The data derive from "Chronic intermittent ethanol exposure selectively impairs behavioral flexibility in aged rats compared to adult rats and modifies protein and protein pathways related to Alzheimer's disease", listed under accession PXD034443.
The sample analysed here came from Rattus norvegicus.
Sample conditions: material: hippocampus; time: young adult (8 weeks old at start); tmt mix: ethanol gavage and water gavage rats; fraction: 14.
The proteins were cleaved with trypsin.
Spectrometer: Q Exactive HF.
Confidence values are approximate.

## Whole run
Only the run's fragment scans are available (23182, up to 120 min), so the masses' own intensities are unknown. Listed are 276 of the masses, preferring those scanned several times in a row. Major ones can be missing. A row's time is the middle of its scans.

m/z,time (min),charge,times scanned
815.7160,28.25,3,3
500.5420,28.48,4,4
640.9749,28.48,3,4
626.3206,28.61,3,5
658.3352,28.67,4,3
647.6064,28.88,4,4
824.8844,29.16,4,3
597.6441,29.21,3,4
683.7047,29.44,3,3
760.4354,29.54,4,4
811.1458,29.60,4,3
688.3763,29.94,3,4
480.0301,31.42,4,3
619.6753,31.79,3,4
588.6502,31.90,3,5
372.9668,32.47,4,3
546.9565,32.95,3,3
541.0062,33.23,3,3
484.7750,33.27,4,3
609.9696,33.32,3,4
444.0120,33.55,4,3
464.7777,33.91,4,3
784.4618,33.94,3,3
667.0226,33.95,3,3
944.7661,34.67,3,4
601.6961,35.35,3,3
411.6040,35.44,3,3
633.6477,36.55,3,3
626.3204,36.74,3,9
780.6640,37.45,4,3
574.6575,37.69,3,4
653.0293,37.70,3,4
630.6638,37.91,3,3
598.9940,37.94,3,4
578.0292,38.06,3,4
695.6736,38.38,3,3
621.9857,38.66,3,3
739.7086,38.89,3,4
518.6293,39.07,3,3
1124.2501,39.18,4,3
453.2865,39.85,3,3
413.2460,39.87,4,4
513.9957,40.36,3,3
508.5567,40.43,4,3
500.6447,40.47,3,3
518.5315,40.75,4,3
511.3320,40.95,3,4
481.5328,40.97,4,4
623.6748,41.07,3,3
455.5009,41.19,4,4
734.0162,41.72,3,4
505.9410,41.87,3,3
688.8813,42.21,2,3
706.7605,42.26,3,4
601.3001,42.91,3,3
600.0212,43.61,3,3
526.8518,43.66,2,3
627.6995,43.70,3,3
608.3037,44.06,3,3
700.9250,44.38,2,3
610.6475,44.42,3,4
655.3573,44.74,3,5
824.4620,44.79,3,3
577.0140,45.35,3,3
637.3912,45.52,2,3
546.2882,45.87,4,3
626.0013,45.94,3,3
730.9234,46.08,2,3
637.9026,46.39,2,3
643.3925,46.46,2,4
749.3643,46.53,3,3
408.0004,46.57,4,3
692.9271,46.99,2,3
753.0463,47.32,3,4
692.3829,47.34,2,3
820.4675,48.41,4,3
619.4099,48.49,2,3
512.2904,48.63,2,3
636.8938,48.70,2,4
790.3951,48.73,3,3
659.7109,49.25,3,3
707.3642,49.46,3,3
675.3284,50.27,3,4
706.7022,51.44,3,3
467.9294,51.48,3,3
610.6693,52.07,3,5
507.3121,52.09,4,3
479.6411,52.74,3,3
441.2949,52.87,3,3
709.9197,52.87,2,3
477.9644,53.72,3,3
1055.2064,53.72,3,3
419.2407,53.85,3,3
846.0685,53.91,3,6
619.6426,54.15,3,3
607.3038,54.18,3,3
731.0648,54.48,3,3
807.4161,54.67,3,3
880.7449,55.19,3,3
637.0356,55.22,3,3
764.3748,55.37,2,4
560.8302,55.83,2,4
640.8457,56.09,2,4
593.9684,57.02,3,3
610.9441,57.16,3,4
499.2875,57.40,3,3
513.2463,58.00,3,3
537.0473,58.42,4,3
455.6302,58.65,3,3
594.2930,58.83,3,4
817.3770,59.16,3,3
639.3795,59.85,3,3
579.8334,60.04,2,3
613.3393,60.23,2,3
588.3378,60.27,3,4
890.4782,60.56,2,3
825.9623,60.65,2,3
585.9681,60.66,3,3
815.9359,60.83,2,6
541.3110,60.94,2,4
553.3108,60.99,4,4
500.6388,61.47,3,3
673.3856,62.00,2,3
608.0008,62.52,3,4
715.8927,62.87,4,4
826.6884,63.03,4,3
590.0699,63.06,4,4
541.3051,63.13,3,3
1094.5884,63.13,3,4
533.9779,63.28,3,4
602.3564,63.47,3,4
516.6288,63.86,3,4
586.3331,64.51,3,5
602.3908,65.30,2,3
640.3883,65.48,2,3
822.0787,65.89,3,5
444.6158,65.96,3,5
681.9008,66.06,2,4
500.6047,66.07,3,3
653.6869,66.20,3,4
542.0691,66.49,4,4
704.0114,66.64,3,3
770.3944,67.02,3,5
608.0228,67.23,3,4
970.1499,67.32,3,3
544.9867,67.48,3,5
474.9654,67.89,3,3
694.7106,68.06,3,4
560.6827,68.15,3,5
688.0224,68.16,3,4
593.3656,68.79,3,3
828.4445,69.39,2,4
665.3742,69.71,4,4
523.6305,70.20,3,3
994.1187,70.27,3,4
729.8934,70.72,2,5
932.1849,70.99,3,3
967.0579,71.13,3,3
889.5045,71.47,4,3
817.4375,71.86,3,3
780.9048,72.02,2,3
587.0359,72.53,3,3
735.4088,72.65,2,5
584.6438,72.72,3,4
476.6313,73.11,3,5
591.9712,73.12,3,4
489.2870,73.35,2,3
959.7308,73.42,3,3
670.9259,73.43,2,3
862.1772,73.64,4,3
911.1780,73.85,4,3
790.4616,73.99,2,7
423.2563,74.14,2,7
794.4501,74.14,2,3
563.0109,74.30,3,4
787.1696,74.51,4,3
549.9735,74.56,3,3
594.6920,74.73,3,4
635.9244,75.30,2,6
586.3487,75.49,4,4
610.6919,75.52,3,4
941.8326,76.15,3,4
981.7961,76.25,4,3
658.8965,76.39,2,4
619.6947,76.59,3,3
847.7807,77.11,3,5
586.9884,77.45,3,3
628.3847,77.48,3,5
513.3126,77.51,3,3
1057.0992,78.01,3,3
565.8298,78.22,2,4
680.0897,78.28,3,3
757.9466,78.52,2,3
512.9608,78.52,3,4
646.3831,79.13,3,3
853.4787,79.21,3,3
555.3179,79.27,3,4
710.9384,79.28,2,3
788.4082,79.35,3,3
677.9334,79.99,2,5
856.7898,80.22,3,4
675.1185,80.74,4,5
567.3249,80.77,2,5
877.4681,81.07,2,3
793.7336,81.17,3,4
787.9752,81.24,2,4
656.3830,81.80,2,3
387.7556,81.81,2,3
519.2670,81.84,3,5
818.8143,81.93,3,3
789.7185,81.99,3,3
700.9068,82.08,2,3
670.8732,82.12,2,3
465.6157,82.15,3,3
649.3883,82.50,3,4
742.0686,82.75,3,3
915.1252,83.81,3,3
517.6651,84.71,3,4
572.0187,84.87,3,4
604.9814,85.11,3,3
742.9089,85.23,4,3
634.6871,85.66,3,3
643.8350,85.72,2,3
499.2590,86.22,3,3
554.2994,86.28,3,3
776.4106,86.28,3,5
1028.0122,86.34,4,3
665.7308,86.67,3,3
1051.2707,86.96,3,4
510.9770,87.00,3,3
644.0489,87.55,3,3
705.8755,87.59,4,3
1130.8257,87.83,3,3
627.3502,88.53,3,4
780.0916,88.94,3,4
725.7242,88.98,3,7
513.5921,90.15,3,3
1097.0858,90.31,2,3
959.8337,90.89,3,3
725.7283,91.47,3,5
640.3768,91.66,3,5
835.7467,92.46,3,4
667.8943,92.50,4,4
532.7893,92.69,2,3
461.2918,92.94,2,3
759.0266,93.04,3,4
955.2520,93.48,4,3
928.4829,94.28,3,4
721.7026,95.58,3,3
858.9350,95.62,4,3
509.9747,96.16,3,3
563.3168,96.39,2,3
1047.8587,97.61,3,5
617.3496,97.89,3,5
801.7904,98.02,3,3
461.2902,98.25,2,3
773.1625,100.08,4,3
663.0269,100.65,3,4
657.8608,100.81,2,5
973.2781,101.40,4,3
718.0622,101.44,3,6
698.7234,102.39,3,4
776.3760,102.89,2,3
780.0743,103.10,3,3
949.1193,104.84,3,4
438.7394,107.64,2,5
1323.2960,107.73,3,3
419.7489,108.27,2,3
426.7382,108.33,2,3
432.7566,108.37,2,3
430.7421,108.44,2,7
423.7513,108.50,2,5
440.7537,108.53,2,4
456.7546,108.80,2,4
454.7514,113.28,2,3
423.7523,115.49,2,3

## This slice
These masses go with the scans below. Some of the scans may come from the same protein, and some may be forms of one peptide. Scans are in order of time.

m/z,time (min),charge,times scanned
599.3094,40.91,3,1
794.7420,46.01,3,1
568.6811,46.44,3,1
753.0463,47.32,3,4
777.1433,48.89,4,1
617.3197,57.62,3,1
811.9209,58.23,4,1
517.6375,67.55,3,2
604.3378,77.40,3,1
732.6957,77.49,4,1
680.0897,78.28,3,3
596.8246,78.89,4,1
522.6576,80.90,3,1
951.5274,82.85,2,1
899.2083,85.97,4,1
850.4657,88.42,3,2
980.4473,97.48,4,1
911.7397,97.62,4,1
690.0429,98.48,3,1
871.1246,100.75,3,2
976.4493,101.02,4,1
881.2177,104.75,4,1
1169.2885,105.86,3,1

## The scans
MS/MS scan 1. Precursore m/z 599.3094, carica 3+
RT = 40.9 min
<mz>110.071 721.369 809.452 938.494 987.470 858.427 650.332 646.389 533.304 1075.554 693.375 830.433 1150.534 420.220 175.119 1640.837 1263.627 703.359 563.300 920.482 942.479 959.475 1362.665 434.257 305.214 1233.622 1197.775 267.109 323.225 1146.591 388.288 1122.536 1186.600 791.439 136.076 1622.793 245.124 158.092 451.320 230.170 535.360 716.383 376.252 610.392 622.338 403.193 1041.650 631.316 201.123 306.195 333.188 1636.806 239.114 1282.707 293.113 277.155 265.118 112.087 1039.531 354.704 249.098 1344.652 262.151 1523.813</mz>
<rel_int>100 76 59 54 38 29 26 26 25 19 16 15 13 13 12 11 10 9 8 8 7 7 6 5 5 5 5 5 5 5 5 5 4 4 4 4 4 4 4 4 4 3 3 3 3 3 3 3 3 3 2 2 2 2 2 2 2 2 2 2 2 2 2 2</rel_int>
Top candidate: [TMTpro]-EESAHEYLLSASR
How sure: 0.99
Source protein: Tyrosine-protein phosphatase non-receptor type 5 (Ptpn5, P35234)
Assignments: 175.119 y1 | 262.151 y2 | 333.188 y3 | 420.220 y4 | 533.304 y5 | 646.389 y6 | 809.452 y7 | 938.494 y8 | 1075.554 y9 | 1146.591 y10 | 1233.622 y11 | 1362.665 y12 | 434.257 b1 | 563.300 b2 | 650.332 b3 | 721.369 b4 | 858.427 b5 | 987.470 b6 | 1150.534 b7 | 1263.627 b8 | 158.092 y1-NH3 | 245.124 y2-NH3 | 403.193 y4-NH3 | 791.439 y7-H2O | 920.482 y8-H2O | 1344.652 y12-H2O | 703.359 b4-H2O | 622.338 a3 | 693.375 a4 | 830.433 a5 | 959.475 a6 | 1122.536 a7 | 201.123 LS internal | 239.114 HE-CO internal | 249.098 HE-H2O internal | 265.118 EY-CO internal | 267.109 HE internal | 277.155 YL internal | 293.113 EY internal | 110.071 immonium H | 112.087 immonium R-NH3 | 136.076 immonium Y | 305.214 tag ion

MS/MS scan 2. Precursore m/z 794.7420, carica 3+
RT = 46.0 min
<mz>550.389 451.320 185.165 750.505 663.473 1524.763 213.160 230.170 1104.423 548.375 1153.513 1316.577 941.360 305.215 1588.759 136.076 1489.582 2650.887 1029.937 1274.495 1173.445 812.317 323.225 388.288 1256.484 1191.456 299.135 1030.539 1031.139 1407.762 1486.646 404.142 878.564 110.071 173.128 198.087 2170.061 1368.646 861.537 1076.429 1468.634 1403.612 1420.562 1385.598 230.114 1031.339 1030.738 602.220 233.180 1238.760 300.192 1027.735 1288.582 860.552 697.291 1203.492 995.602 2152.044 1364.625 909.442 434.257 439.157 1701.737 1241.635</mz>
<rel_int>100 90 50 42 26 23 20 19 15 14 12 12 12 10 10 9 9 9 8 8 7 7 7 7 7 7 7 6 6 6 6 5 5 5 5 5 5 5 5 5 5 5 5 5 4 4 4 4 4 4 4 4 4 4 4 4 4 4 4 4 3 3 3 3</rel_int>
Top candidate: IVSSNDVGHDEYSTQSLVK[TMTpro]
How sure: 0.99
Source protein: Spectrin beta chain (Sptbn1, A6JQC5)
Assignments: 451.320 y1 | 550.389 y2 | 663.473 y3 | 750.505 y4 | 878.564 y5 | 2170.061 y17 | 213.160 b2 | 300.192 b3 | 909.442 b9 | 1153.513 b11 | 1316.577 b12 | 1403.612 b13 | 860.552 y5-H2O | 861.537 y5-NH3 | 2152.044 y17-H2O | 1385.598 b13-H2O | 1486.646 b14-H2O | 1701.737 b16-H2O | 185.165 a2 | 1288.582 a12 | 230.114 TQ internal | 404.142 SSND internal | 439.157 GHDE internal | 110.071 immonium H | 136.076 immonium Y | 305.215 tag ion

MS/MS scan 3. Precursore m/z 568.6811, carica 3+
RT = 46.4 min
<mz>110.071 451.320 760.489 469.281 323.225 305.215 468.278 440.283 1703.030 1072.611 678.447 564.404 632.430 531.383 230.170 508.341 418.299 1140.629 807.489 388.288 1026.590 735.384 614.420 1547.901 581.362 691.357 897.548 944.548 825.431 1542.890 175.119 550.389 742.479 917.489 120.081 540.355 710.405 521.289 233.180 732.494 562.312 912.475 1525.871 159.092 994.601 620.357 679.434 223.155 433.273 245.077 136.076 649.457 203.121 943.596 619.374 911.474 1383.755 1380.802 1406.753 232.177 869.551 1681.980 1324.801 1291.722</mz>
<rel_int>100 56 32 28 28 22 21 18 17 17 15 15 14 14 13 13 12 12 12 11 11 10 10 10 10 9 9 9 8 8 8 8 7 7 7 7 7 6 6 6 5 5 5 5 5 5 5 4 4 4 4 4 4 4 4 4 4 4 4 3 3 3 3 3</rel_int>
Top candidate: [TMTpro]-LLTQHENIK[TMTpro]
How sure: 0.99
Source protein: Spectrin beta chain (Sptbn1, A6JQC5)
Assignments: 451.320 y1 | 564.404 y2 | 678.447 y3 | 807.489 y4 | 944.548 y5 | 1072.611 y6 | 418.299 b1 | 531.383 b2 | 632.430 b3 | 760.489 b4 | 897.548 b5 | 1026.590 b6 | 1140.629 b7 | 614.420 b3-H2O | 742.479 b4-H2O | 562.312 b7-NH3 2+ | 732.494 a4 | 869.551 a5 | 110.071 immonium H | 305.215 tag ion

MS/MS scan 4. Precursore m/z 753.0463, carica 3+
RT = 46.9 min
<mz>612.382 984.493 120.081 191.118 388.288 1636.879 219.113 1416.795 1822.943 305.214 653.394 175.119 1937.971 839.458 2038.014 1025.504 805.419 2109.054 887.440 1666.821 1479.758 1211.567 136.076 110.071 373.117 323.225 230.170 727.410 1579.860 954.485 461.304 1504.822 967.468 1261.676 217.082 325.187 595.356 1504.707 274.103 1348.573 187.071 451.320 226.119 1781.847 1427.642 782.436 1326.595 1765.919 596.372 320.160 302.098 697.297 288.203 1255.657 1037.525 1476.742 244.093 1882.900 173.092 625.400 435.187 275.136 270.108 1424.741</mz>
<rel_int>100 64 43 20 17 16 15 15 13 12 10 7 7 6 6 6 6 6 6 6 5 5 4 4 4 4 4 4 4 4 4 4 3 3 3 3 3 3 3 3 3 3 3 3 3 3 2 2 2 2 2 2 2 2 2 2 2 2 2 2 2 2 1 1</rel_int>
Top candidate: FATDGEGYK[TMTpro]PC[Carbamidomethyl]DPQVIR
How sure: 0.99
Source protein: Spectrin beta chain (Sptbn1, A6JQC5)
Assignments: 175.119 y1 | 288.203 y2 | 612.382 y5 | 727.410 y6 | 887.440 y7 | 984.493 y8 | 1416.795 y9 | 1579.860 y10 | 1636.879 y11 | 1765.919 y12 | 1822.943 y13 | 1937.971 y14 | 219.113 b2 | 320.160 b3 | 435.187 b4 | 595.356 y5-NH3 | 967.468 y8-NH3 | 191.118 a2 | 173.092 AT internal | 187.071 GE internal | 217.082 TD internal | 226.119 PQ internal | 244.093 GEG internal | 274.103 TDG internal | 302.098 DGE internal | 325.187 PQV internal | 373.117 PC[Carbamidomethyl]D internal | 596.372 YK[TMTpro] internal | 653.394 GYK[TMTpro] internal | 697.297 PC[Carbamidomethyl]DPQV internal | 782.436 EGYK[TMTpro] internal | 805.419 K[TMTpro]PC[Carbamidomethyl]D internal | 120.081 immonium F | 136.076 immonium Y | 305.214 tag ion

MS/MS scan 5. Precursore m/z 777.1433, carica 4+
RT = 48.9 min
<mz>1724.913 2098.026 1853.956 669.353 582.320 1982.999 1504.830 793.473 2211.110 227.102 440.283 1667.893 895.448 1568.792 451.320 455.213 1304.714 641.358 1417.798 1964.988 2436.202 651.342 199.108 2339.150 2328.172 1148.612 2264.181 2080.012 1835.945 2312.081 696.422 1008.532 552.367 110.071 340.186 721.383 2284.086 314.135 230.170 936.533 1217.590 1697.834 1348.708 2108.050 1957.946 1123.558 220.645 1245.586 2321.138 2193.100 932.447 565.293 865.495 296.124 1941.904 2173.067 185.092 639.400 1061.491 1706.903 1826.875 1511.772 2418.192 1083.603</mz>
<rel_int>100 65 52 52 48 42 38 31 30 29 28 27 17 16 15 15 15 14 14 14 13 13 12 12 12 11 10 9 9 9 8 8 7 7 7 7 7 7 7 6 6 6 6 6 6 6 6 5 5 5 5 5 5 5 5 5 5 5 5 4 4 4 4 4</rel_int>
Top candidate: [TMTpro]-YNSPELDEEGYSIRPEEPGSTK[TMTpro]
How sure: 0.99
Source protein: SH3-containing GRB2-like protein 3-interacting protein 1 (Sgip1, P0DJJ3)
Assignments: 451.320 y1 | 552.367 y2 | 639.400 y3 | 696.422 y4 | 793.473 y5 | 1148.612 y8 | 1304.714 y9 | 1417.798 y10 | 1504.830 y11 | 1667.893 y12 | 1724.913 y13 | 1853.956 y14 | 1982.999 y15 | 2098.026 y16 | 2211.110 y17 | 582.320 b2 | 669.353 b3 | 895.448 b5 | 1008.532 b6 | 1123.558 b7 | 1957.946 b14 | 1706.903 y13-H2O | 1835.945 y14-H2O | 1964.988 y15-H2O | 2080.012 y16-H2O | 2193.100 y17-H2O | 565.293 b2-NH3 | 651.342 b3-H2O | 440.283 a1 | 641.358 a3 | 185.092 SP internal | 199.108 PE-CO internal | 227.102 PE internal | 296.124 SPE-H2O internal | 314.135 SPE internal | 340.186 PEL internal | 455.213 PELD internal

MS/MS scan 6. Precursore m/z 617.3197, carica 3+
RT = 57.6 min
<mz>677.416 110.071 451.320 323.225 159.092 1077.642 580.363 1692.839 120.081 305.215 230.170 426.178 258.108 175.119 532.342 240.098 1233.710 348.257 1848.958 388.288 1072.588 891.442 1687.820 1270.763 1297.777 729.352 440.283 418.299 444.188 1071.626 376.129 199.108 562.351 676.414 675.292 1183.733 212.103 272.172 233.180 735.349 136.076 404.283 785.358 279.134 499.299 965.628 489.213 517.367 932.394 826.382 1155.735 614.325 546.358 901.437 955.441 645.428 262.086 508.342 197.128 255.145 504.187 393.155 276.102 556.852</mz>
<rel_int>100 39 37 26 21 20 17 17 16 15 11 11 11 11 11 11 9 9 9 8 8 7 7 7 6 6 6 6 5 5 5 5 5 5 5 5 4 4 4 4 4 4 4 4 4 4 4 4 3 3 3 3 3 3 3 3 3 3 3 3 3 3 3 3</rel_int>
Top candidate: EQWLNNM[Oxidation]QIPEK[TMTpro]
How sure: 0.99
Source protein: Spectrin beta chain (Sptbn1, A6JQC5)
Assignments: 451.320 y1 | 580.363 y2 | 677.416 y3 | 258.108 b2 | 444.188 b3 | 785.358 b6 | 932.394 b7 | 562.351 y2-H2O | 240.098 b2-H2O | 426.178 b3-H2O | 376.129 NNM[Oxidation] internal | 489.213 LNNM[Oxidation] internal | 504.187 NNM[Oxidation]Q internal | 159.092 immonium W | 305.215 tag ion

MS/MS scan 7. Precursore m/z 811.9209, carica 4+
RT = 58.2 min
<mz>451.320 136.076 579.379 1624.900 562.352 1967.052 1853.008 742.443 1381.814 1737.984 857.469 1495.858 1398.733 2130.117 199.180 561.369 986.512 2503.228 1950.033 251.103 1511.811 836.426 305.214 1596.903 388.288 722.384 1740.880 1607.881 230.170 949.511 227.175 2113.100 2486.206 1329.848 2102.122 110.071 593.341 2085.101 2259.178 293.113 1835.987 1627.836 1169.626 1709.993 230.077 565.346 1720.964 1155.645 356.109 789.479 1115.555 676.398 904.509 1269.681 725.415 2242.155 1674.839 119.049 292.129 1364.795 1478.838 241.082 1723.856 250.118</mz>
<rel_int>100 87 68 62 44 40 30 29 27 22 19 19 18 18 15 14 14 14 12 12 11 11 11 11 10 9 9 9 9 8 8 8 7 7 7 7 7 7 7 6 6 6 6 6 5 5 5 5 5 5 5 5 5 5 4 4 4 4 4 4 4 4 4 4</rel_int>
Top candidate: LLTQHENIK[TMTpro]NEIDNYEEDYQK[TMTpro]
How sure: 0.99
Source protein: Spectrin beta chain (Sptbn1, A6JQC5)
Assignments: 451.320 y1 | 579.379 y2 | 742.443 y3 | 857.469 y4 | 986.512 y5 | 1115.555 y6 | 227.175 b2 | 593.341 b5 | 722.384 b6 | 836.426 b7 | 949.511 b8 | 1381.814 b9 | 1495.858 b10 | 1624.900 b11 | 1737.984 b12 | 1853.008 b13 | 1967.052 b14 | 2130.117 b15 | 2259.178 b16 | 2503.228 b18 | 561.369 y2-H2O | 562.352 y2-NH3 | 725.415 y3-NH3 | 1364.795 b9-NH3 | 1478.838 b10-NH3 | 1607.881 b11-NH3 | 1720.964 b12-NH3 | 1835.987 b13-NH3 | 1950.033 b14-NH3 | 2113.100 b15-NH3 | 2486.206 b18-NH3 | 199.180 a2 | 565.346 a5 | 1596.903 a11 | 1709.993 a12 | 2102.122 a15 | 230.077 DN internal | 292.129 YQ internal | 293.113 YE internal | 676.398 K[TMTpro]NE internal | 789.479 ENIK[TMTpro] internal | 110.071 immonium H | 136.076 immonium Y | 305.214 tag ion

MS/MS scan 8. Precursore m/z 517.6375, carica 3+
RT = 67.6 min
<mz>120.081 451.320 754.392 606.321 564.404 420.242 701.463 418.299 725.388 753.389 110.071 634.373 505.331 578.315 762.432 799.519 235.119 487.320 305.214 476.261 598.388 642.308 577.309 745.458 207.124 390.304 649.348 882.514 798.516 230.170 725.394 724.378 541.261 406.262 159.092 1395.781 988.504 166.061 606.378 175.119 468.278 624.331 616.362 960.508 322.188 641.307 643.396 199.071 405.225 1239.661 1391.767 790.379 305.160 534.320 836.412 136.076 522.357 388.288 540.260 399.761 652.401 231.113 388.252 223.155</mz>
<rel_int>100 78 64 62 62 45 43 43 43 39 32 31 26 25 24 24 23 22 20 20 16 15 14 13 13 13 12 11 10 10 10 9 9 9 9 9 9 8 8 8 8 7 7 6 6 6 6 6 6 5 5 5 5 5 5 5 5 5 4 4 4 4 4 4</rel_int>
Top candidate: [TMTpro]-DWFPHIK[TMTpro]
How sure: 0.99
Source protein: Disco-interacting protein 2 homolog C (Dip2c, D3ZZB0)
Assignments: 451.320 y1 | 564.404 y2 | 701.463 y3 | 798.516 y4 | 399.761 y4 2+ | 420.242 b1 | 606.321 b2 | 753.389 b3 | 725.394 a3 | 207.124 PH-CO internal | 235.119 PH internal | 110.071 immonium H | 120.081 immonium F | 159.092 immonium W | 305.214 tag ion

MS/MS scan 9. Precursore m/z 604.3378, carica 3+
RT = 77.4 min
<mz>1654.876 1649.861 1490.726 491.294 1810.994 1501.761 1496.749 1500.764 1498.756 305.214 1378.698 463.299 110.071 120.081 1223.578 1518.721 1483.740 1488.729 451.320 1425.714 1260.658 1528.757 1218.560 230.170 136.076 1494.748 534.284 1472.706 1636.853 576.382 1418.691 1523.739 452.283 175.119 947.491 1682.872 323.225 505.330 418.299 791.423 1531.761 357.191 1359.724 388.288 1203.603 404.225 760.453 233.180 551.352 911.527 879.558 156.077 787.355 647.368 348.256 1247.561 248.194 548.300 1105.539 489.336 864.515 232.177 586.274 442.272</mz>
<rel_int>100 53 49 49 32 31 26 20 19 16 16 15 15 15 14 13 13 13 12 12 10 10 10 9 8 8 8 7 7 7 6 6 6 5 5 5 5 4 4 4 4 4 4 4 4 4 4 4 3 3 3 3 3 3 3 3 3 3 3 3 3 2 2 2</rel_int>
Top candidate: unknown

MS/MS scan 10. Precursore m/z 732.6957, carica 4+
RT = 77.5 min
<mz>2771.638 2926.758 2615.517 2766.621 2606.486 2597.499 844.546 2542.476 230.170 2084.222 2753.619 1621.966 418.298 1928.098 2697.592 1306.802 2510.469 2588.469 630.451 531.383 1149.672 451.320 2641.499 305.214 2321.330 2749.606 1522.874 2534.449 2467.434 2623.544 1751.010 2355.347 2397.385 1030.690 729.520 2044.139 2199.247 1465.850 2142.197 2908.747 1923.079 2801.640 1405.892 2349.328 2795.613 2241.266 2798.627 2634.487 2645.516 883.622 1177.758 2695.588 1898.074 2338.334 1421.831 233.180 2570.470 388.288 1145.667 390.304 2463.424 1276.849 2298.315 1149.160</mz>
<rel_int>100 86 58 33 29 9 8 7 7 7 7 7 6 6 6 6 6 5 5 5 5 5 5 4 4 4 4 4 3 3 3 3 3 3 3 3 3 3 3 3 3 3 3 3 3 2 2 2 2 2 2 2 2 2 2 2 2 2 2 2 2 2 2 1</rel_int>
Top candidate: [TMTpro]-LLVVDK[TMTpro]ETDEFFK[TMTpro]K[TMTpro]
How sure: 0.99
Source protein: Na(+)/H(+) exchange regulatory cofactor NHE-RF1 (Nherf1, Q9JJ19)
Assignments: 451.320 y1 | 883.622 y2 | 1030.690 y3 | 1177.758 y4 | 1306.802 y5 | 1421.831 y6 | 1522.874 y7 | 2084.222 y9 | 2199.247 y10 | 2298.315 y11 | 1149.672 y11 2+ | 2397.385 y12 | 2510.469 y13 | 418.298 b1 | 531.383 b2 | 630.451 b3 | 729.520 b4 | 844.546 b5 | 1276.849 b6 | 1405.892 b7 | 1621.966 b9 | 1751.010 b10 | 1898.074 b11 | 390.304 a1 | 305.214 tag ion

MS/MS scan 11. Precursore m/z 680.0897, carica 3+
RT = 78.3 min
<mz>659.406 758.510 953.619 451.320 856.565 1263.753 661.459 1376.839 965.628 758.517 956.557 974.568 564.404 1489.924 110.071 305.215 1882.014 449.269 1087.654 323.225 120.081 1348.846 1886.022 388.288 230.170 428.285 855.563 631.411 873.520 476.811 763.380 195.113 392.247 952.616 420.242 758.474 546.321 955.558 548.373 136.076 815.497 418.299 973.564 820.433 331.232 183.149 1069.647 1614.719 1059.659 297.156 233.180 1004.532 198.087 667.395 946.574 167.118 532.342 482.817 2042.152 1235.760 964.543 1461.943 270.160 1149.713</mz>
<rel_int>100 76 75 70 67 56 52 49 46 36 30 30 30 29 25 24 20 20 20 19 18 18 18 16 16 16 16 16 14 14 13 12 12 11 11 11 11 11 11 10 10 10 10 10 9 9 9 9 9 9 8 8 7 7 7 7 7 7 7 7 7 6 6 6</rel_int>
Top candidate: [TMTpro]-SGPIVGGTLPPPPIK[TMTpro]
How sure: 0.99
Source protein: YTH domain-containing family protein (Ythdf1, F7F2Q6)
Assignments: 451.320 y1 | 564.404 y2 | 661.459 y3 | 331.232 y3 2+ | 758.510 y4 | 855.563 y5 | 428.285 y5 2+ | 952.616 y6 | 476.811 y6 2+ | 392.247 b1 | 449.269 b2 | 546.321 b3 | 659.406 b4 | 758.474 b5 | 815.497 b6 | 973.564 b8 | 1149.713 y8-NH3 | 1263.753 y10-NH3 | 955.558 b8-H2O | 631.411 a4 | 167.118 PP-CO internal | 195.113 PP internal | 305.215 tag ion

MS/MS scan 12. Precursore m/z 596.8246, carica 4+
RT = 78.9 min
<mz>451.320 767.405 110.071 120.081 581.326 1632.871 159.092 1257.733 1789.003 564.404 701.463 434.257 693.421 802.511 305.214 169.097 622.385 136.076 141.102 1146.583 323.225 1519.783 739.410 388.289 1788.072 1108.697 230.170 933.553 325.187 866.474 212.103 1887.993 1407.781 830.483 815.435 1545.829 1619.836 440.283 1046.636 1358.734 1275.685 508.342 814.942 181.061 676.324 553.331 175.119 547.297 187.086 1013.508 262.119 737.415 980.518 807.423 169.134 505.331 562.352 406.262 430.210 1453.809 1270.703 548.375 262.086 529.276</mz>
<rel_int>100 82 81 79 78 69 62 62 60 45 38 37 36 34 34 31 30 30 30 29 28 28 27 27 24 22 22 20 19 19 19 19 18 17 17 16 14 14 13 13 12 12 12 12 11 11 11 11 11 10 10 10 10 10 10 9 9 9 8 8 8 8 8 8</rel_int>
Top candidate: [TMTpro]-EFWVNM[Oxidation]PNLMTHLK[TMTpro]
How sure: 0.99
Source protein: SH3-containing GRB2-like protein 3-interacting protein 1 (Sgip1, P0DJJ3)
Assignments: 451.320 y1 | 564.404 y2 | 701.463 y3 | 802.511 y4 | 933.553 y5 | 1046.636 y6 | 1257.733 y8 | 434.257 b1 | 581.326 b2 | 767.405 b3 | 866.474 b4 | 980.518 b5 | 406.262 a1 | 553.331 a2 | 739.410 a3 | 212.103 PN internal | 262.086 NM[Oxidation] internal | 325.187 PNL internal | 110.071 immonium H | 120.081 immonium F | 159.092 immonium W | 305.214 tag ion

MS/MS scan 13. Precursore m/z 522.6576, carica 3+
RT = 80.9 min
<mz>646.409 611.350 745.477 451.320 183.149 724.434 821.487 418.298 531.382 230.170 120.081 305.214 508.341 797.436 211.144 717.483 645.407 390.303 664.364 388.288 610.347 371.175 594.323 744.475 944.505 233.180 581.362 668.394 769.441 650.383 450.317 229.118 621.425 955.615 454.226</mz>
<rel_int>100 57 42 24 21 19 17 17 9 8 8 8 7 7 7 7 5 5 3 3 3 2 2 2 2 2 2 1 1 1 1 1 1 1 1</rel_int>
Top candidate: [TMTpro]-ILDVPLC[Carbamidomethyl]K[TMTpro]
How sure: 0.99
Source protein: Folate receptor 1 (Adult), isoform CRA_b (Folr1, A6I6X2)
Assignments: 451.320 y1 | 611.350 y2 | 724.434 y3 | 821.487 y4 | 418.298 b1 | 531.382 b2 | 646.409 b3 | 745.477 b4 | 955.615 b6 | 594.323 y2-NH3 | 390.303 a1 | 717.483 a4 | 183.149 PL-CO internal | 211.144 PL internal | 229.118 LD internal | 371.175 PLC[Carbamidomethyl] internal | 305.214 tag ion

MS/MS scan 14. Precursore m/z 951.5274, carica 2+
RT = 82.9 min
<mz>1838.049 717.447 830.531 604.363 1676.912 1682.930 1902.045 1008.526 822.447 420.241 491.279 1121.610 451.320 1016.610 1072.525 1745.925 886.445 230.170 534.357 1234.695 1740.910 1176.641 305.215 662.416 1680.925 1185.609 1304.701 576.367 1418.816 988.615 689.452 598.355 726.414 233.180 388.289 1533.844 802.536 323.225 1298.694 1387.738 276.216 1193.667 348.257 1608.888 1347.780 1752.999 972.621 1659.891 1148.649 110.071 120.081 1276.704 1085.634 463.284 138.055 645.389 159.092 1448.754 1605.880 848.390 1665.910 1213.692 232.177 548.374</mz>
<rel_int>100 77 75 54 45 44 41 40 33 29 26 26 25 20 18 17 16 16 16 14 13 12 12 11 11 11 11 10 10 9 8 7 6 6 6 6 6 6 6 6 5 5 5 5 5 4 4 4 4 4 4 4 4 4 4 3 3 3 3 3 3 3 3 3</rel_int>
Top candidate: [TMTpro]-DALLLWC[Carbamidomethyl]QM[Oxidation]K[TMTpro]
How sure: 0.99
Source protein: Spectrin beta chain (Sptbn1, A6JQC5)
Assignments: 451.320 y1 | 598.355 y2 | 726.414 y3 | 886.445 y4 | 1072.525 y5 | 1185.609 y6 | 1298.694 y7 | 420.241 b1 | 491.279 b2 | 604.363 b3 | 717.447 b4 | 830.531 b5 | 1016.610 b6 | 1176.641 b7 | 1304.701 b8 | 534.357 y2-CH4SO | 662.416 y3-CH4SO | 822.447 y4-CH4SO | 1008.526 y5-CH4SO | 1121.610 y6-CH4SO | 1234.695 y7-CH4SO | 1347.780 y8-CH4SO | 1418.816 y9-CH4SO | 1387.738 b9-CH4SO | 463.284 a2 | 576.367 a3 | 689.452 a4 | 802.536 a5 | 988.615 a6 | 1148.649 a7 | 1276.704 a8 | 1902.045 p | 159.092 immonium W | 305.215 tag ion

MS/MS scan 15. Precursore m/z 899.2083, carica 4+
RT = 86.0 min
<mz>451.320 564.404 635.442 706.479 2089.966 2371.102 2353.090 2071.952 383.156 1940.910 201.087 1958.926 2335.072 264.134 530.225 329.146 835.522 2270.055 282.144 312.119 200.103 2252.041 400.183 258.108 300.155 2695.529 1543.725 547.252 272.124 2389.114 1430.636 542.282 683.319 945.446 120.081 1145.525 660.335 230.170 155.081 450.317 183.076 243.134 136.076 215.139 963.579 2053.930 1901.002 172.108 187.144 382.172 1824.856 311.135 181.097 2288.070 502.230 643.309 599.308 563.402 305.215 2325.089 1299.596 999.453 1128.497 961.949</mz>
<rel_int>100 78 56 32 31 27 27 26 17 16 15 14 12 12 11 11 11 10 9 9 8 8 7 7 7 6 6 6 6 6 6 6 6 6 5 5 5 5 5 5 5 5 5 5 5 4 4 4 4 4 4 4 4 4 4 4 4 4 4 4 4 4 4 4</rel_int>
Top candidate: QAEAFLNNQEYVLAHTEMPTTLEGAEAAIK[TMTpro]
How sure: 0.99
Source protein: Spectrin beta chain (Sptbn1, A6JQC5)
Assignments: 451.320 y1 | 564.404 y2 | 635.442 y3 | 706.479 y4 | 835.522 y5 | 963.579 y7 | 200.103 b2 | 329.146 b3 | 400.183 b4 | 547.252 b5 | 660.335 b6 | 1145.525 b10 | 1958.926 b17 | 2089.966 b18 | 2288.070 b20 | 2389.114 b21 | 183.076 b2-NH3 | 311.135 b3-H2O | 312.119 b3-NH3 | 382.172 b4-H2O | 383.156 b4-NH3 | 530.225 b5-NH3 | 643.309 b6-NH3 | 999.453 b9-NH3 | 1128.497 b10-NH3 | 1940.910 b17-H2O | 2071.952 b18-H2O | 2270.055 b20-H2O | 2371.102 b21-H2O | 172.108 a2 | 187.144 TL-CO internal | 201.087 AE internal | 215.139 TL internal | 243.134 LE internal | 258.108 QE internal | 272.124 AEA internal | 282.144 PTT-H2O internal | 300.155 PTT internal | 542.282 PTTLE internal | 599.308 PTTLEG internal | 120.081 immonium F | 136.076 immonium Y | 305.215 tag ion

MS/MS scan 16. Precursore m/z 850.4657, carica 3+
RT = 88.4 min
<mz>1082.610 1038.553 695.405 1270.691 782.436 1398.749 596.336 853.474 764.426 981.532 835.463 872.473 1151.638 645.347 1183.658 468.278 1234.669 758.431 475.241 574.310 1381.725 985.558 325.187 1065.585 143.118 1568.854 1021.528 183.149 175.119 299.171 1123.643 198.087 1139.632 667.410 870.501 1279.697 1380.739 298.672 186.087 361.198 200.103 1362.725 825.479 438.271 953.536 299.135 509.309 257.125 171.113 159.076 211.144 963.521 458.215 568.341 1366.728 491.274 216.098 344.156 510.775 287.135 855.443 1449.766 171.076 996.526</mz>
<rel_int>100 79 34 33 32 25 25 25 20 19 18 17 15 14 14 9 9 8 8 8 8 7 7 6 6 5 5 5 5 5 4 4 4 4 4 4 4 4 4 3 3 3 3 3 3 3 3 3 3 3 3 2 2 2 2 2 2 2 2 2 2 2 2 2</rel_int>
Top candidate: [TMTpro]-YQVSAQGIQSTPLNLAVNWR
How sure: 0.99
Source protein: SH3-containing GRB2-like protein 3-interacting protein 1 (Sgip1, P0DJJ3)
Assignments: 175.119 y1 | 361.198 y2 | 475.241 y3 | 574.310 y4 | 645.347 y5 | 758.431 y6 | 872.473 y7 | 985.558 y8 | 1082.610 y9 | 1183.658 y10 | 1270.691 y11 | 1398.749 y12 | 1568.854 y14 | 468.278 b1 | 596.336 b2 | 695.405 b3 | 782.436 b4 | 853.474 b5 | 981.532 b6 | 1038.553 b7 | 1151.638 b8 | 1279.697 b9 | 1366.728 b10 | 458.215 y3-NH3 | 855.443 y7-NH3 | 1065.585 y9-NH3 | 1380.739 y12-H2O | 1381.725 y12-NH3 | 764.426 b4-H2O | 835.463 b5-H2O | 963.521 b6-H2O | 1021.528 b7-NH3 | 1449.766 b11-H2O | 568.341 a2 | 667.410 a3 | 825.479 a5 | 953.536 a6 | 1123.643 a8 | 143.118 GI-CO internal | 159.076 SA internal | 171.113 GI internal | 183.149 PL-CO internal | 186.087 QG internal | 198.087 QS-H2O internal | 200.103 AQ internal | 211.144 PL internal | 216.098 QS internal | 257.125 AQG internal | 287.135 SAQ internal | 299.171 QGI internal | 325.187 PLN internal | 344.156 SAQG internal | 438.271 PLNL internal | 509.309 PLNLA internal

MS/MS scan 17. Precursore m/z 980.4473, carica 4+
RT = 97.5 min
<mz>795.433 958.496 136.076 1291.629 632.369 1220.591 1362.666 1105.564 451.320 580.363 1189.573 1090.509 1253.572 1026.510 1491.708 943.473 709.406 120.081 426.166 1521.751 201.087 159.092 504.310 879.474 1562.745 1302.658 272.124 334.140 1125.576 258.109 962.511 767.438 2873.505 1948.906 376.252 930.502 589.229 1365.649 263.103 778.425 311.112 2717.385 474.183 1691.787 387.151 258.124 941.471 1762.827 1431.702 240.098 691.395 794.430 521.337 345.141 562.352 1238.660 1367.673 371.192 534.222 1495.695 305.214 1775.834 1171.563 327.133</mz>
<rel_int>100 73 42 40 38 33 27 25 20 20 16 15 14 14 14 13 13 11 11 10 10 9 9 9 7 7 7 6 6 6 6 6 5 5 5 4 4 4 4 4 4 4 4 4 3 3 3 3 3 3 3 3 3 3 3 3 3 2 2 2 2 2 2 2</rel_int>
Top candidate: [TMTpro]-AQQYYFDAAEAEAWMSEQELYM[Oxidation]M[Oxidation]SEEK[TMTpro]
How sure: 0.99
Source protein: Spectrin beta chain (Sptbn1, A6JQC5)
Assignments: 451.320 y1 | 580.363 y2 | 709.406 y3 | 943.473 y5 | 1090.509 y6 | 1253.572 y7 | 1495.695 y9 | 376.252 b1 | 504.310 b2 | 632.369 b3 | 795.433 b4 | 958.496 b5 | 1105.564 b6 | 1220.591 b7 | 1291.629 b8 | 1362.666 b9 | 1491.708 b10 | 1562.745 b11 | 1691.787 b12 | 1762.827 b13 | 1948.906 b14 | 562.352 y2-H2O | 691.395 y3-H2O | 778.425 y4-H2O | 879.474 y5-CH4SO | 1026.510 y6-CH4SO | 1189.573 y7-CH4SO | 1302.658 y8-CH4SO | 1431.702 y9-CH4SO | 1775.834 y12-CH4SO | 941.471 b5-NH3 | 767.438 a4 | 930.502 a5 | 201.087 AE internal | 240.098 EQ-H2O internal | 258.109 EQ internal | 258.124 AW internal | 263.103 FD internal | 272.124 AAE internal | 327.133 YY internal | 334.140 FDA internal | 345.141 SEQ internal | 371.192 QEL internal | 387.151 EQE internal | 426.166 YFD internal | 474.183 SEQE internal | 589.229 YYFD internal | 120.081 immonium F | 136.076 immonium Y | 159.092 immonium W | 305.214 tag ion

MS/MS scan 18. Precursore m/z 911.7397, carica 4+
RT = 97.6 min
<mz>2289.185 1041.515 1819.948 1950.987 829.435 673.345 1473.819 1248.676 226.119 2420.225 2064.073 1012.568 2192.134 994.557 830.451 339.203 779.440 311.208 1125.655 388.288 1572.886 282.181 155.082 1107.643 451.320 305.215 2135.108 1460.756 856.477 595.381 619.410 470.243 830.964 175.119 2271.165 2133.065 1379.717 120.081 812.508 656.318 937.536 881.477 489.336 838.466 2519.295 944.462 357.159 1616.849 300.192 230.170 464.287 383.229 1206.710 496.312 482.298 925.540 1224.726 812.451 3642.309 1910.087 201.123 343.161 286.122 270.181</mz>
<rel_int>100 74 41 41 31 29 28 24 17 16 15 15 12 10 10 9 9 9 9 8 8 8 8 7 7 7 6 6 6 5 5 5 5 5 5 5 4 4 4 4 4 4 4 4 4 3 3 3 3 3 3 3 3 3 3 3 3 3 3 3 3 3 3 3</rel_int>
Top candidate: LSVLTVQDVGLVMPGAIMC[Carbamidomethyl]SVK[TMTpro]PDGVPQLC[Carbamidomethyl]R
How sure: 0.99
Source protein: Disco-interacting protein 2 homolog C (Dip2c, D3ZZB0)
Assignments: 175.119 y1 | 673.345 y5 | 829.435 y7 | 944.462 y8 | 1041.515 y9 | 1473.819 y10 | 1572.886 y11 | 1819.948 y13 | 1950.987 y14 | 2064.073 y15 | 2135.108 y16 | 2192.134 y17 | 2289.185 y18 | 2420.225 y19 | 2519.295 y20 | 201.123 b2 | 300.192 b3 | 856.477 b8 | 1012.568 b10 | 1125.655 b11 | 1224.726 b12 | 656.318 y5-NH3 | 2271.165 y18-H2O | 282.181 b3-H2O | 496.312 b5-H2O | 595.381 b6-H2O | 838.466 b8-H2O | 937.536 b9-H2O | 994.557 b10-H2O | 1107.643 b11-H2O | 1206.710 b12-H2O | 155.082 PG internal | 226.119 PQ internal | 270.181 VGL internal | 286.122 MPG internal | 339.203 PQL internal | 343.161 VQD internal | 357.159 MPGA internal | 470.243 PGAIM internal | 619.410 SVK[TMTpro] internal | 779.440 C[Carbamidomethyl]SVK[TMTpro] internal | 305.215 tag ion

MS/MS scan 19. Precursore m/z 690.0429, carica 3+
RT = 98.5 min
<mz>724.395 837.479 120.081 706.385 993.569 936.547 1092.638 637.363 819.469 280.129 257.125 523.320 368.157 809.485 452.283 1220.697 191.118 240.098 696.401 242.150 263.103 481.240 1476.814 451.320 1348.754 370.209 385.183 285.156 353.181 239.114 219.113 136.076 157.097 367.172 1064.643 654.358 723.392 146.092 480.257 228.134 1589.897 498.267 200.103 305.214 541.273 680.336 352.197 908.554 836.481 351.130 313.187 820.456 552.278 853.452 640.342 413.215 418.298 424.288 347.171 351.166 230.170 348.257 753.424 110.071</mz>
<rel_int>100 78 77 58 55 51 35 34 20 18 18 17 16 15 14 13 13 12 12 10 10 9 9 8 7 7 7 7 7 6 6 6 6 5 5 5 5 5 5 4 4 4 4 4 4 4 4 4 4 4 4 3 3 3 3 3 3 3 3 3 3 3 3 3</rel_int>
Top candidate: [TMTpro]-FANSLVGVQQQLQAFN
How sure: 0.99
Source protein: Spectrin beta chain (Sptbn1, A6JQC5)
Assignments: 280.129 y2 | 351.166 y3 | 452.283 b1 | 523.320 b2 | 637.363 b3 | 724.395 b4 | 837.479 b5 | 936.547 b6 | 993.569 b7 | 1092.638 b8 | 1220.697 b9 | 1348.754 b10 | 1476.814 b11 | 1589.897 b12 | 263.103 y2-NH3 | 706.385 b4-H2O | 819.469 b5-H2O | 820.456 b5-NH3 | 424.288 a1 | 696.401 a4 | 809.485 a5 | 908.554 a6 | 1064.643 a8 | 157.097 VG internal | 191.118 AF-CO internal | 200.103 QA internal | 219.113 AF internal | 228.134 VQ internal | 242.150 QL internal | 257.125 QQ internal | 285.156 GVQ internal | 313.187 LQA internal | 347.171 QAF internal | 370.209 QQL internal | 385.183 QQQ internal | 413.215 GVQQ internal | 498.267 QQQL internal | 120.081 immonium F | 305.214 tag ion

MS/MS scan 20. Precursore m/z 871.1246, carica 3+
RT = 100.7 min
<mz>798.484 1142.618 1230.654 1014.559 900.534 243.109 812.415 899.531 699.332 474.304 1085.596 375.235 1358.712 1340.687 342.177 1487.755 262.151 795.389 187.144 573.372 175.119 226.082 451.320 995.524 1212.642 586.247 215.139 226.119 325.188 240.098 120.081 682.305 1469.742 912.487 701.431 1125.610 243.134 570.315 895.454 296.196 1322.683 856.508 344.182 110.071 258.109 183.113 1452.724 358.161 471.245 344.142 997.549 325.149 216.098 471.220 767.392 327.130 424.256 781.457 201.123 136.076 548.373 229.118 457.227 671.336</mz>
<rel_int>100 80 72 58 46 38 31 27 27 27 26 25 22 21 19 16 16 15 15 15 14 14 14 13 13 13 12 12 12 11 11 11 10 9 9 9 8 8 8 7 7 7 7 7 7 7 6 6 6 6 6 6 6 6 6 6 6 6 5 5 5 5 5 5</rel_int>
Top candidate: NQVEDLLVTLEQSGADTPQVVLSR
How sure: 0.99
Source protein: Nicastrin (Ncstn, Q8CGU6)
Assignments: 175.119 y1 | 262.151 y2 | 375.235 y3 | 474.304 y4 | 573.372 y5 | 701.431 y6 | 798.484 y7 | 899.531 y8 | 1014.559 y9 | 1085.596 y10 | 1142.618 y11 | 243.109 b2 | 342.177 b3 | 471.220 b4 | 586.247 b5 | 699.332 b6 | 812.415 b7 | 1125.610 b10 | 1469.742 b13 | 781.457 y7-NH3 | 1340.687 y13-NH3 | 226.082 b2-NH3 | 325.149 b3-NH3 | 682.305 b6-NH3 | 795.389 b7-NH3 | 1452.724 b13-NH3 | 671.336 a6 | 183.113 VT-H2O internal | 187.144 TL-CO internal | 201.123 VT internal | 215.139 TL internal | 216.098 QS internal | 226.119 PQ internal | 229.118 VE internal | 240.098 EQ-H2O internal | 243.134 LE internal | 258.109 EQ internal | 325.188 PQV internal | 344.182 TLE internal | 358.161 EDL internal | 424.256 PQVV internal | 457.227 VEDL internal | 471.245 EDLL internal

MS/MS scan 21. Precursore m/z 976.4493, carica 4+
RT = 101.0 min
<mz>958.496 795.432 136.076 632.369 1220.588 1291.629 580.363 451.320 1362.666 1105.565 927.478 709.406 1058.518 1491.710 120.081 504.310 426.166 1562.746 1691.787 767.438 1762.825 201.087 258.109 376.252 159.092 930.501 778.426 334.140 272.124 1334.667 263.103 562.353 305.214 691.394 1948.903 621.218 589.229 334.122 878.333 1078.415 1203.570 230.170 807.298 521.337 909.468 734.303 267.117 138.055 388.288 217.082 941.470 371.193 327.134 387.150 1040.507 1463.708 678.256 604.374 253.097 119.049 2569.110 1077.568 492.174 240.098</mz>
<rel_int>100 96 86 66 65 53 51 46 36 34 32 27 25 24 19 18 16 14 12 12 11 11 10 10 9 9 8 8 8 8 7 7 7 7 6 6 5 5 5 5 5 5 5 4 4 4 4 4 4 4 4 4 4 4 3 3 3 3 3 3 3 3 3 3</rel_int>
Compared with scan 17, this peptide measures about 15.99 Da lighter. The peaks in common include scan 17's b10, b11, b12, b13, b14, y1, y2 and y3. Moved by the same mass: scan 17's y5 to 927.478.
Top candidate: [TMTpro]-AQQYYFDAAEAEAWM[Oxidation]SEQELYMMSEEK[TMTpro]
How sure: 0.99
Source protein: Spectrin beta chain (Sptbn1, A6JQC5)
Assignments: 451.320 y1 | 580.363 y2 | 709.406 y3 | 927.478 y5 | 1058.518 y6 | 1334.667 y8 | 1463.708 y9 | 376.252 b1 | 504.310 b2 | 632.369 b3 | 795.432 b4 | 958.496 b5 | 1105.565 b6 | 1220.588 b7 | 1291.629 b8 | 1362.666 b9 | 1491.710 b10 | 1562.746 b11 | 1691.787 b12 | 1762.825 b13 | 1948.903 b14 | 2569.110 b19 | 562.353 y2-H2O | 691.394 y3-H2O | 778.426 y4-H2O | 909.468 y5-H2O | 1040.507 y6-H2O | 941.470 b5-NH3 | 1203.570 b7-NH3 | 604.374 a3 | 767.438 a4 | 930.501 a5 | 1077.568 a6 | 201.087 AE internal | 217.082 SE internal | 240.098 EQ-H2O internal | 258.109 EQ internal | 263.103 FD internal | 272.124 AAE internal | 327.134 YY internal | 334.122 WM[Oxidation] internal | 334.140 FDA internal | 371.193 QEL internal | 387.150 EQE internal | 426.166 YFD internal | 492.174 M[Oxidation]SEQ internal | 589.229 YYFD internal | 120.081 immonium F | 136.076 immonium Y | 159.092 immonium W | 305.214 tag ion

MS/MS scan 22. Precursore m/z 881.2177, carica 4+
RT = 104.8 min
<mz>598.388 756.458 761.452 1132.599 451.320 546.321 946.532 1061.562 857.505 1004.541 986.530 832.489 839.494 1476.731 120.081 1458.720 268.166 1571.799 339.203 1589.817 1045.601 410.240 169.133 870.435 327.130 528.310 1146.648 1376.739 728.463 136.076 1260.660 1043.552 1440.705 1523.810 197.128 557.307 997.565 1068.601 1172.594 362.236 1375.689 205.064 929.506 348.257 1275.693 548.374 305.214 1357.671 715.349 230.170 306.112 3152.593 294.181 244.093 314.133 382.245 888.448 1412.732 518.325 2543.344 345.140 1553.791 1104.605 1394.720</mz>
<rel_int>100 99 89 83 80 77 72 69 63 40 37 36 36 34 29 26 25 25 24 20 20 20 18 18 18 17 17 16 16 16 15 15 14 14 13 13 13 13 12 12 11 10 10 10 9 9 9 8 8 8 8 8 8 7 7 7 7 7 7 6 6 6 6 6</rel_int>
Top candidate: [TMTpro]-GPSPLTM[Oxidation]GAQDTLPVAAAFTETVNAYFK[TMTpro]
How sure: 0.99
Source protein: SH3-containing GRB2-like protein 3-interacting protein 1 (Sgip1, P0DJJ3)
Assignments: 451.320 y1 | 598.388 y2 | 761.452 y3 | 832.489 y4 | 946.532 y5 | 1045.601 y6 | 1146.648 y7 | 1275.693 y8 | 1376.739 y9 | 1523.810 y10 | 362.236 b1 | 546.321 b3 | 756.458 b5 | 857.505 b6 | 1004.541 b7 | 1061.562 b8 | 1132.599 b9 | 1260.660 b10 | 1375.689 b11 | 1476.731 b12 | 1589.817 b13 | 929.506 y5-NH3 | 528.310 b3-H2O | 839.494 b6-H2O | 986.530 b7-H2O | 997.565 b8-CH4SO | 1043.552 b8-H2O | 1068.601 b9-CH4SO | 1357.671 b11-H2O | 1412.732 b12-CH4SO | 1458.720 b12-H2O | 1571.799 b13-H2O | 518.325 a3 | 728.463 a5 | 1104.605 a9 | 169.133 PV-CO internal | 197.128 PV internal | 205.064 M[Oxidation]G internal | 244.093 QD internal | 268.166 PVA internal | 306.112 TM[Oxidation]G internal | 327.130 QDT-H2O internal | 339.203 PVAA internal | 345.140 QDT internal | 410.240 PVAAA internal | 557.307 PVAAAF internal | 120.081 immonium F | 136.076 immonium Y | 305.214 tag ion

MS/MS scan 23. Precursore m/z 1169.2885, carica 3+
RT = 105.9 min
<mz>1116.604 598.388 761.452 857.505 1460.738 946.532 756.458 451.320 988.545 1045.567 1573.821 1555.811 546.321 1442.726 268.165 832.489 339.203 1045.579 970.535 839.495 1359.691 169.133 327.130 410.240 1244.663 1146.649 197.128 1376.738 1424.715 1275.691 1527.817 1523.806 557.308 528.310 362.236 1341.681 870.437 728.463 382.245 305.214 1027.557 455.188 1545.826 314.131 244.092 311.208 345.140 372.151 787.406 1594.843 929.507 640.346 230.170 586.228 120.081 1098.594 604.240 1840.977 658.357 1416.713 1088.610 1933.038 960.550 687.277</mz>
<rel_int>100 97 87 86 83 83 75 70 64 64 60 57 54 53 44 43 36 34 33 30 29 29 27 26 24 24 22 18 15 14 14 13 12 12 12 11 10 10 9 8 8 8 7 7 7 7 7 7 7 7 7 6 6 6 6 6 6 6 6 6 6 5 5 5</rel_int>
Relative to scan 22, this peptide measures about 16.00 Da lighter. Shared peaks include that scan's y2, y3, y4, y5, y7, y8, y9 and y10. Shifted by that mass: scan 22's b7 to 988.545, b8 to 1045.567, b9 to 1116.604, b10 to 1244.663, b11 to 1359.691.
Top candidate: [TMTpro]-GPSPLTMGAQDTLPVAAAFTETVNAYFK[TMTpro]
How sure: 0.99
Source protein: SH3-containing GRB2-like protein 3-interacting protein 1 (Sgip1, P0DJJ3)
Assignments: 451.320 y1 | 598.388 y2 | 761.452 y3 | 832.489 y4 | 946.532 y5 | 1146.649 y7 | 1275.691 y8 | 1376.738 y9 | 1523.806 y10 | 1594.843 y11 | 1933.038 y15 | 362.236 b1 | 546.321 b3 | 756.458 b5 | 857.505 b6 | 988.545 b7 | 1045.567 b8 | 1116.604 b9 | 1244.663 b10 | 1359.691 b11 | 1460.738 b12 | 1573.821 b13 | 1840.977 b16 | 929.507 y5-NH3 | 528.310 b3-H2O | 839.495 b6-H2O | 970.535 b7-H2O | 1027.557 b8-H2O | 1098.594 b9-H2O | 1341.681 b11-H2O | 1442.726 b12-H2O | 1555.811 b13-H2O | 728.463 a5 | 960.550 a7 | 1088.610 a9 | 1545.826 a13 | 169.133 PV-CO internal | 197.128 PV internal | 244.092 QD internal | 268.165 PVA internal | 327.130 QDT-H2O internal | 339.203 PVAA internal | 345.140 QDT internal | 372.151 GAQD internal | 410.240 PVAAA internal | 557.308 PVAAAF internal | 120.081 immonium F | 305.214 tag ion

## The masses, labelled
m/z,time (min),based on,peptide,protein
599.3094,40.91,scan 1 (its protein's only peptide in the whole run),[TMTpro]-EESAHEYLLSASR,Ptpn5 (rests on one peptide)
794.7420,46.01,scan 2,IVSSNDVGHDEYSTQSLVK[TMTpro],Sptbn1
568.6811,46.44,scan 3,[TMTpro]-LLTQHENIK[TMTpro],Sptbn1
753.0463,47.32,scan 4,FATDGEGYK[TMTpro]PC[Carbamidomethyl]DPQVIR,Sptbn1
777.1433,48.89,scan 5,[TMTpro]-YNSPELDEEGYSIRPEEPGSTK[TMTpro],Sgip1
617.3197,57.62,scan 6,EQWLNNM[Oxidation]QIPEK[TMTpro],Sptbn1
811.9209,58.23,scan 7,LLTQHENIK[TMTpro]NEIDNYEEDYQK[TMTpro],Sptbn1
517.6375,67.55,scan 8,[TMTpro]-DWFPHIK[TMTpro],Dip2c
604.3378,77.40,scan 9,unassigned,-
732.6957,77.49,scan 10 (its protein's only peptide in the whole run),[TMTpro]-LLVVDK[TMTpro]ETDEFFK[TMTpro]K[TMTpro],Nherf1 (rests on one peptide)
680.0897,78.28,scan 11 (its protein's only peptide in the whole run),[TMTpro]-SGPIVGGTLPPPPIK[TMTpro],Ythdf1 (rests on one peptide)
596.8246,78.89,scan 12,[TMTpro]-EFWVNM[Oxidation]PNLMTHLK[TMTpro],Sgip1
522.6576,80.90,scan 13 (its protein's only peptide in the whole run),[TMTpro]-ILDVPLC[Carbamidomethyl]K[TMTpro],Folr1 (rests on one peptide)
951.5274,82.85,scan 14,[TMTpro]-DALLLWC[Carbamidomethyl]QM[Oxidation]K[TMTpro],Sptbn1
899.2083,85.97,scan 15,QAEAFLNNQEYVLAHTEMPTTLEGAEAAIK[TMTpro],Sptbn1
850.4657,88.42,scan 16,[TMTpro]-YQVSAQGIQSTPLNLAVNWR,Sgip1
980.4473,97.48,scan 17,[TMTpro]-AQQYYFDAAEAEAWMSEQELYM[Oxidation]M[Oxidation]SEEK[TMTpro],Sptbn1
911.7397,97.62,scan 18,LSVLTVQDVGLVMPGAIMC[Carbamidomethyl]SVK[TMTpro]PDGVPQLC[Carbamidomethyl]R,Dip2c
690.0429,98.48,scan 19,[TMTpro]-FANSLVGVQQQLQAFN,Sptbn1
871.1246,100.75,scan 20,NQVEDLLVTLEQSGADTPQVVLSR,Ncstn
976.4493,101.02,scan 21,[TMTpro]-AQQYYFDAAEAEAWM[Oxidation]SEQELYMMSEEK[TMTpro],Sptbn1
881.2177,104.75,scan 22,[TMTpro]-GPSPLTM[Oxidation]GAQDTLPVAAAFTETVNAYFK[TMTpro],Sgip1
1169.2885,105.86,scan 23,[TMTpro]-GPSPLTMGAQDTLPVAAAFTETVNAYFK[TMTpro],Sgip1

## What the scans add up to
- Scans 2, 3, 4, 6, 7, 14, 15, 17, 19 and 21: 9 peptides of Spectrin beta chain (Sptbn1, A6JQC5). These scans cover residues 177-186, 330-345, 594-610, 766-784, 869-880, 1100-1120, 1180-1209 and 1594-1620 of its 2363 residues.
- Scans 5, 12, 16, 22 and 23: 4 peptides of SH3-containing GRB2-like protein 3-interacting protein 1 (Sgip1, P0DJJ3). These scans cover residues 76-97, 547-574, 643-656 and 675-694 of its 827 residues.
- Scans 8 and 18: 2 peptides of Disco-interacting protein 2 homolog C (Dip2c, D3ZZB0). These scans cover residues 538-544 and 752-782 of its 1616 residues.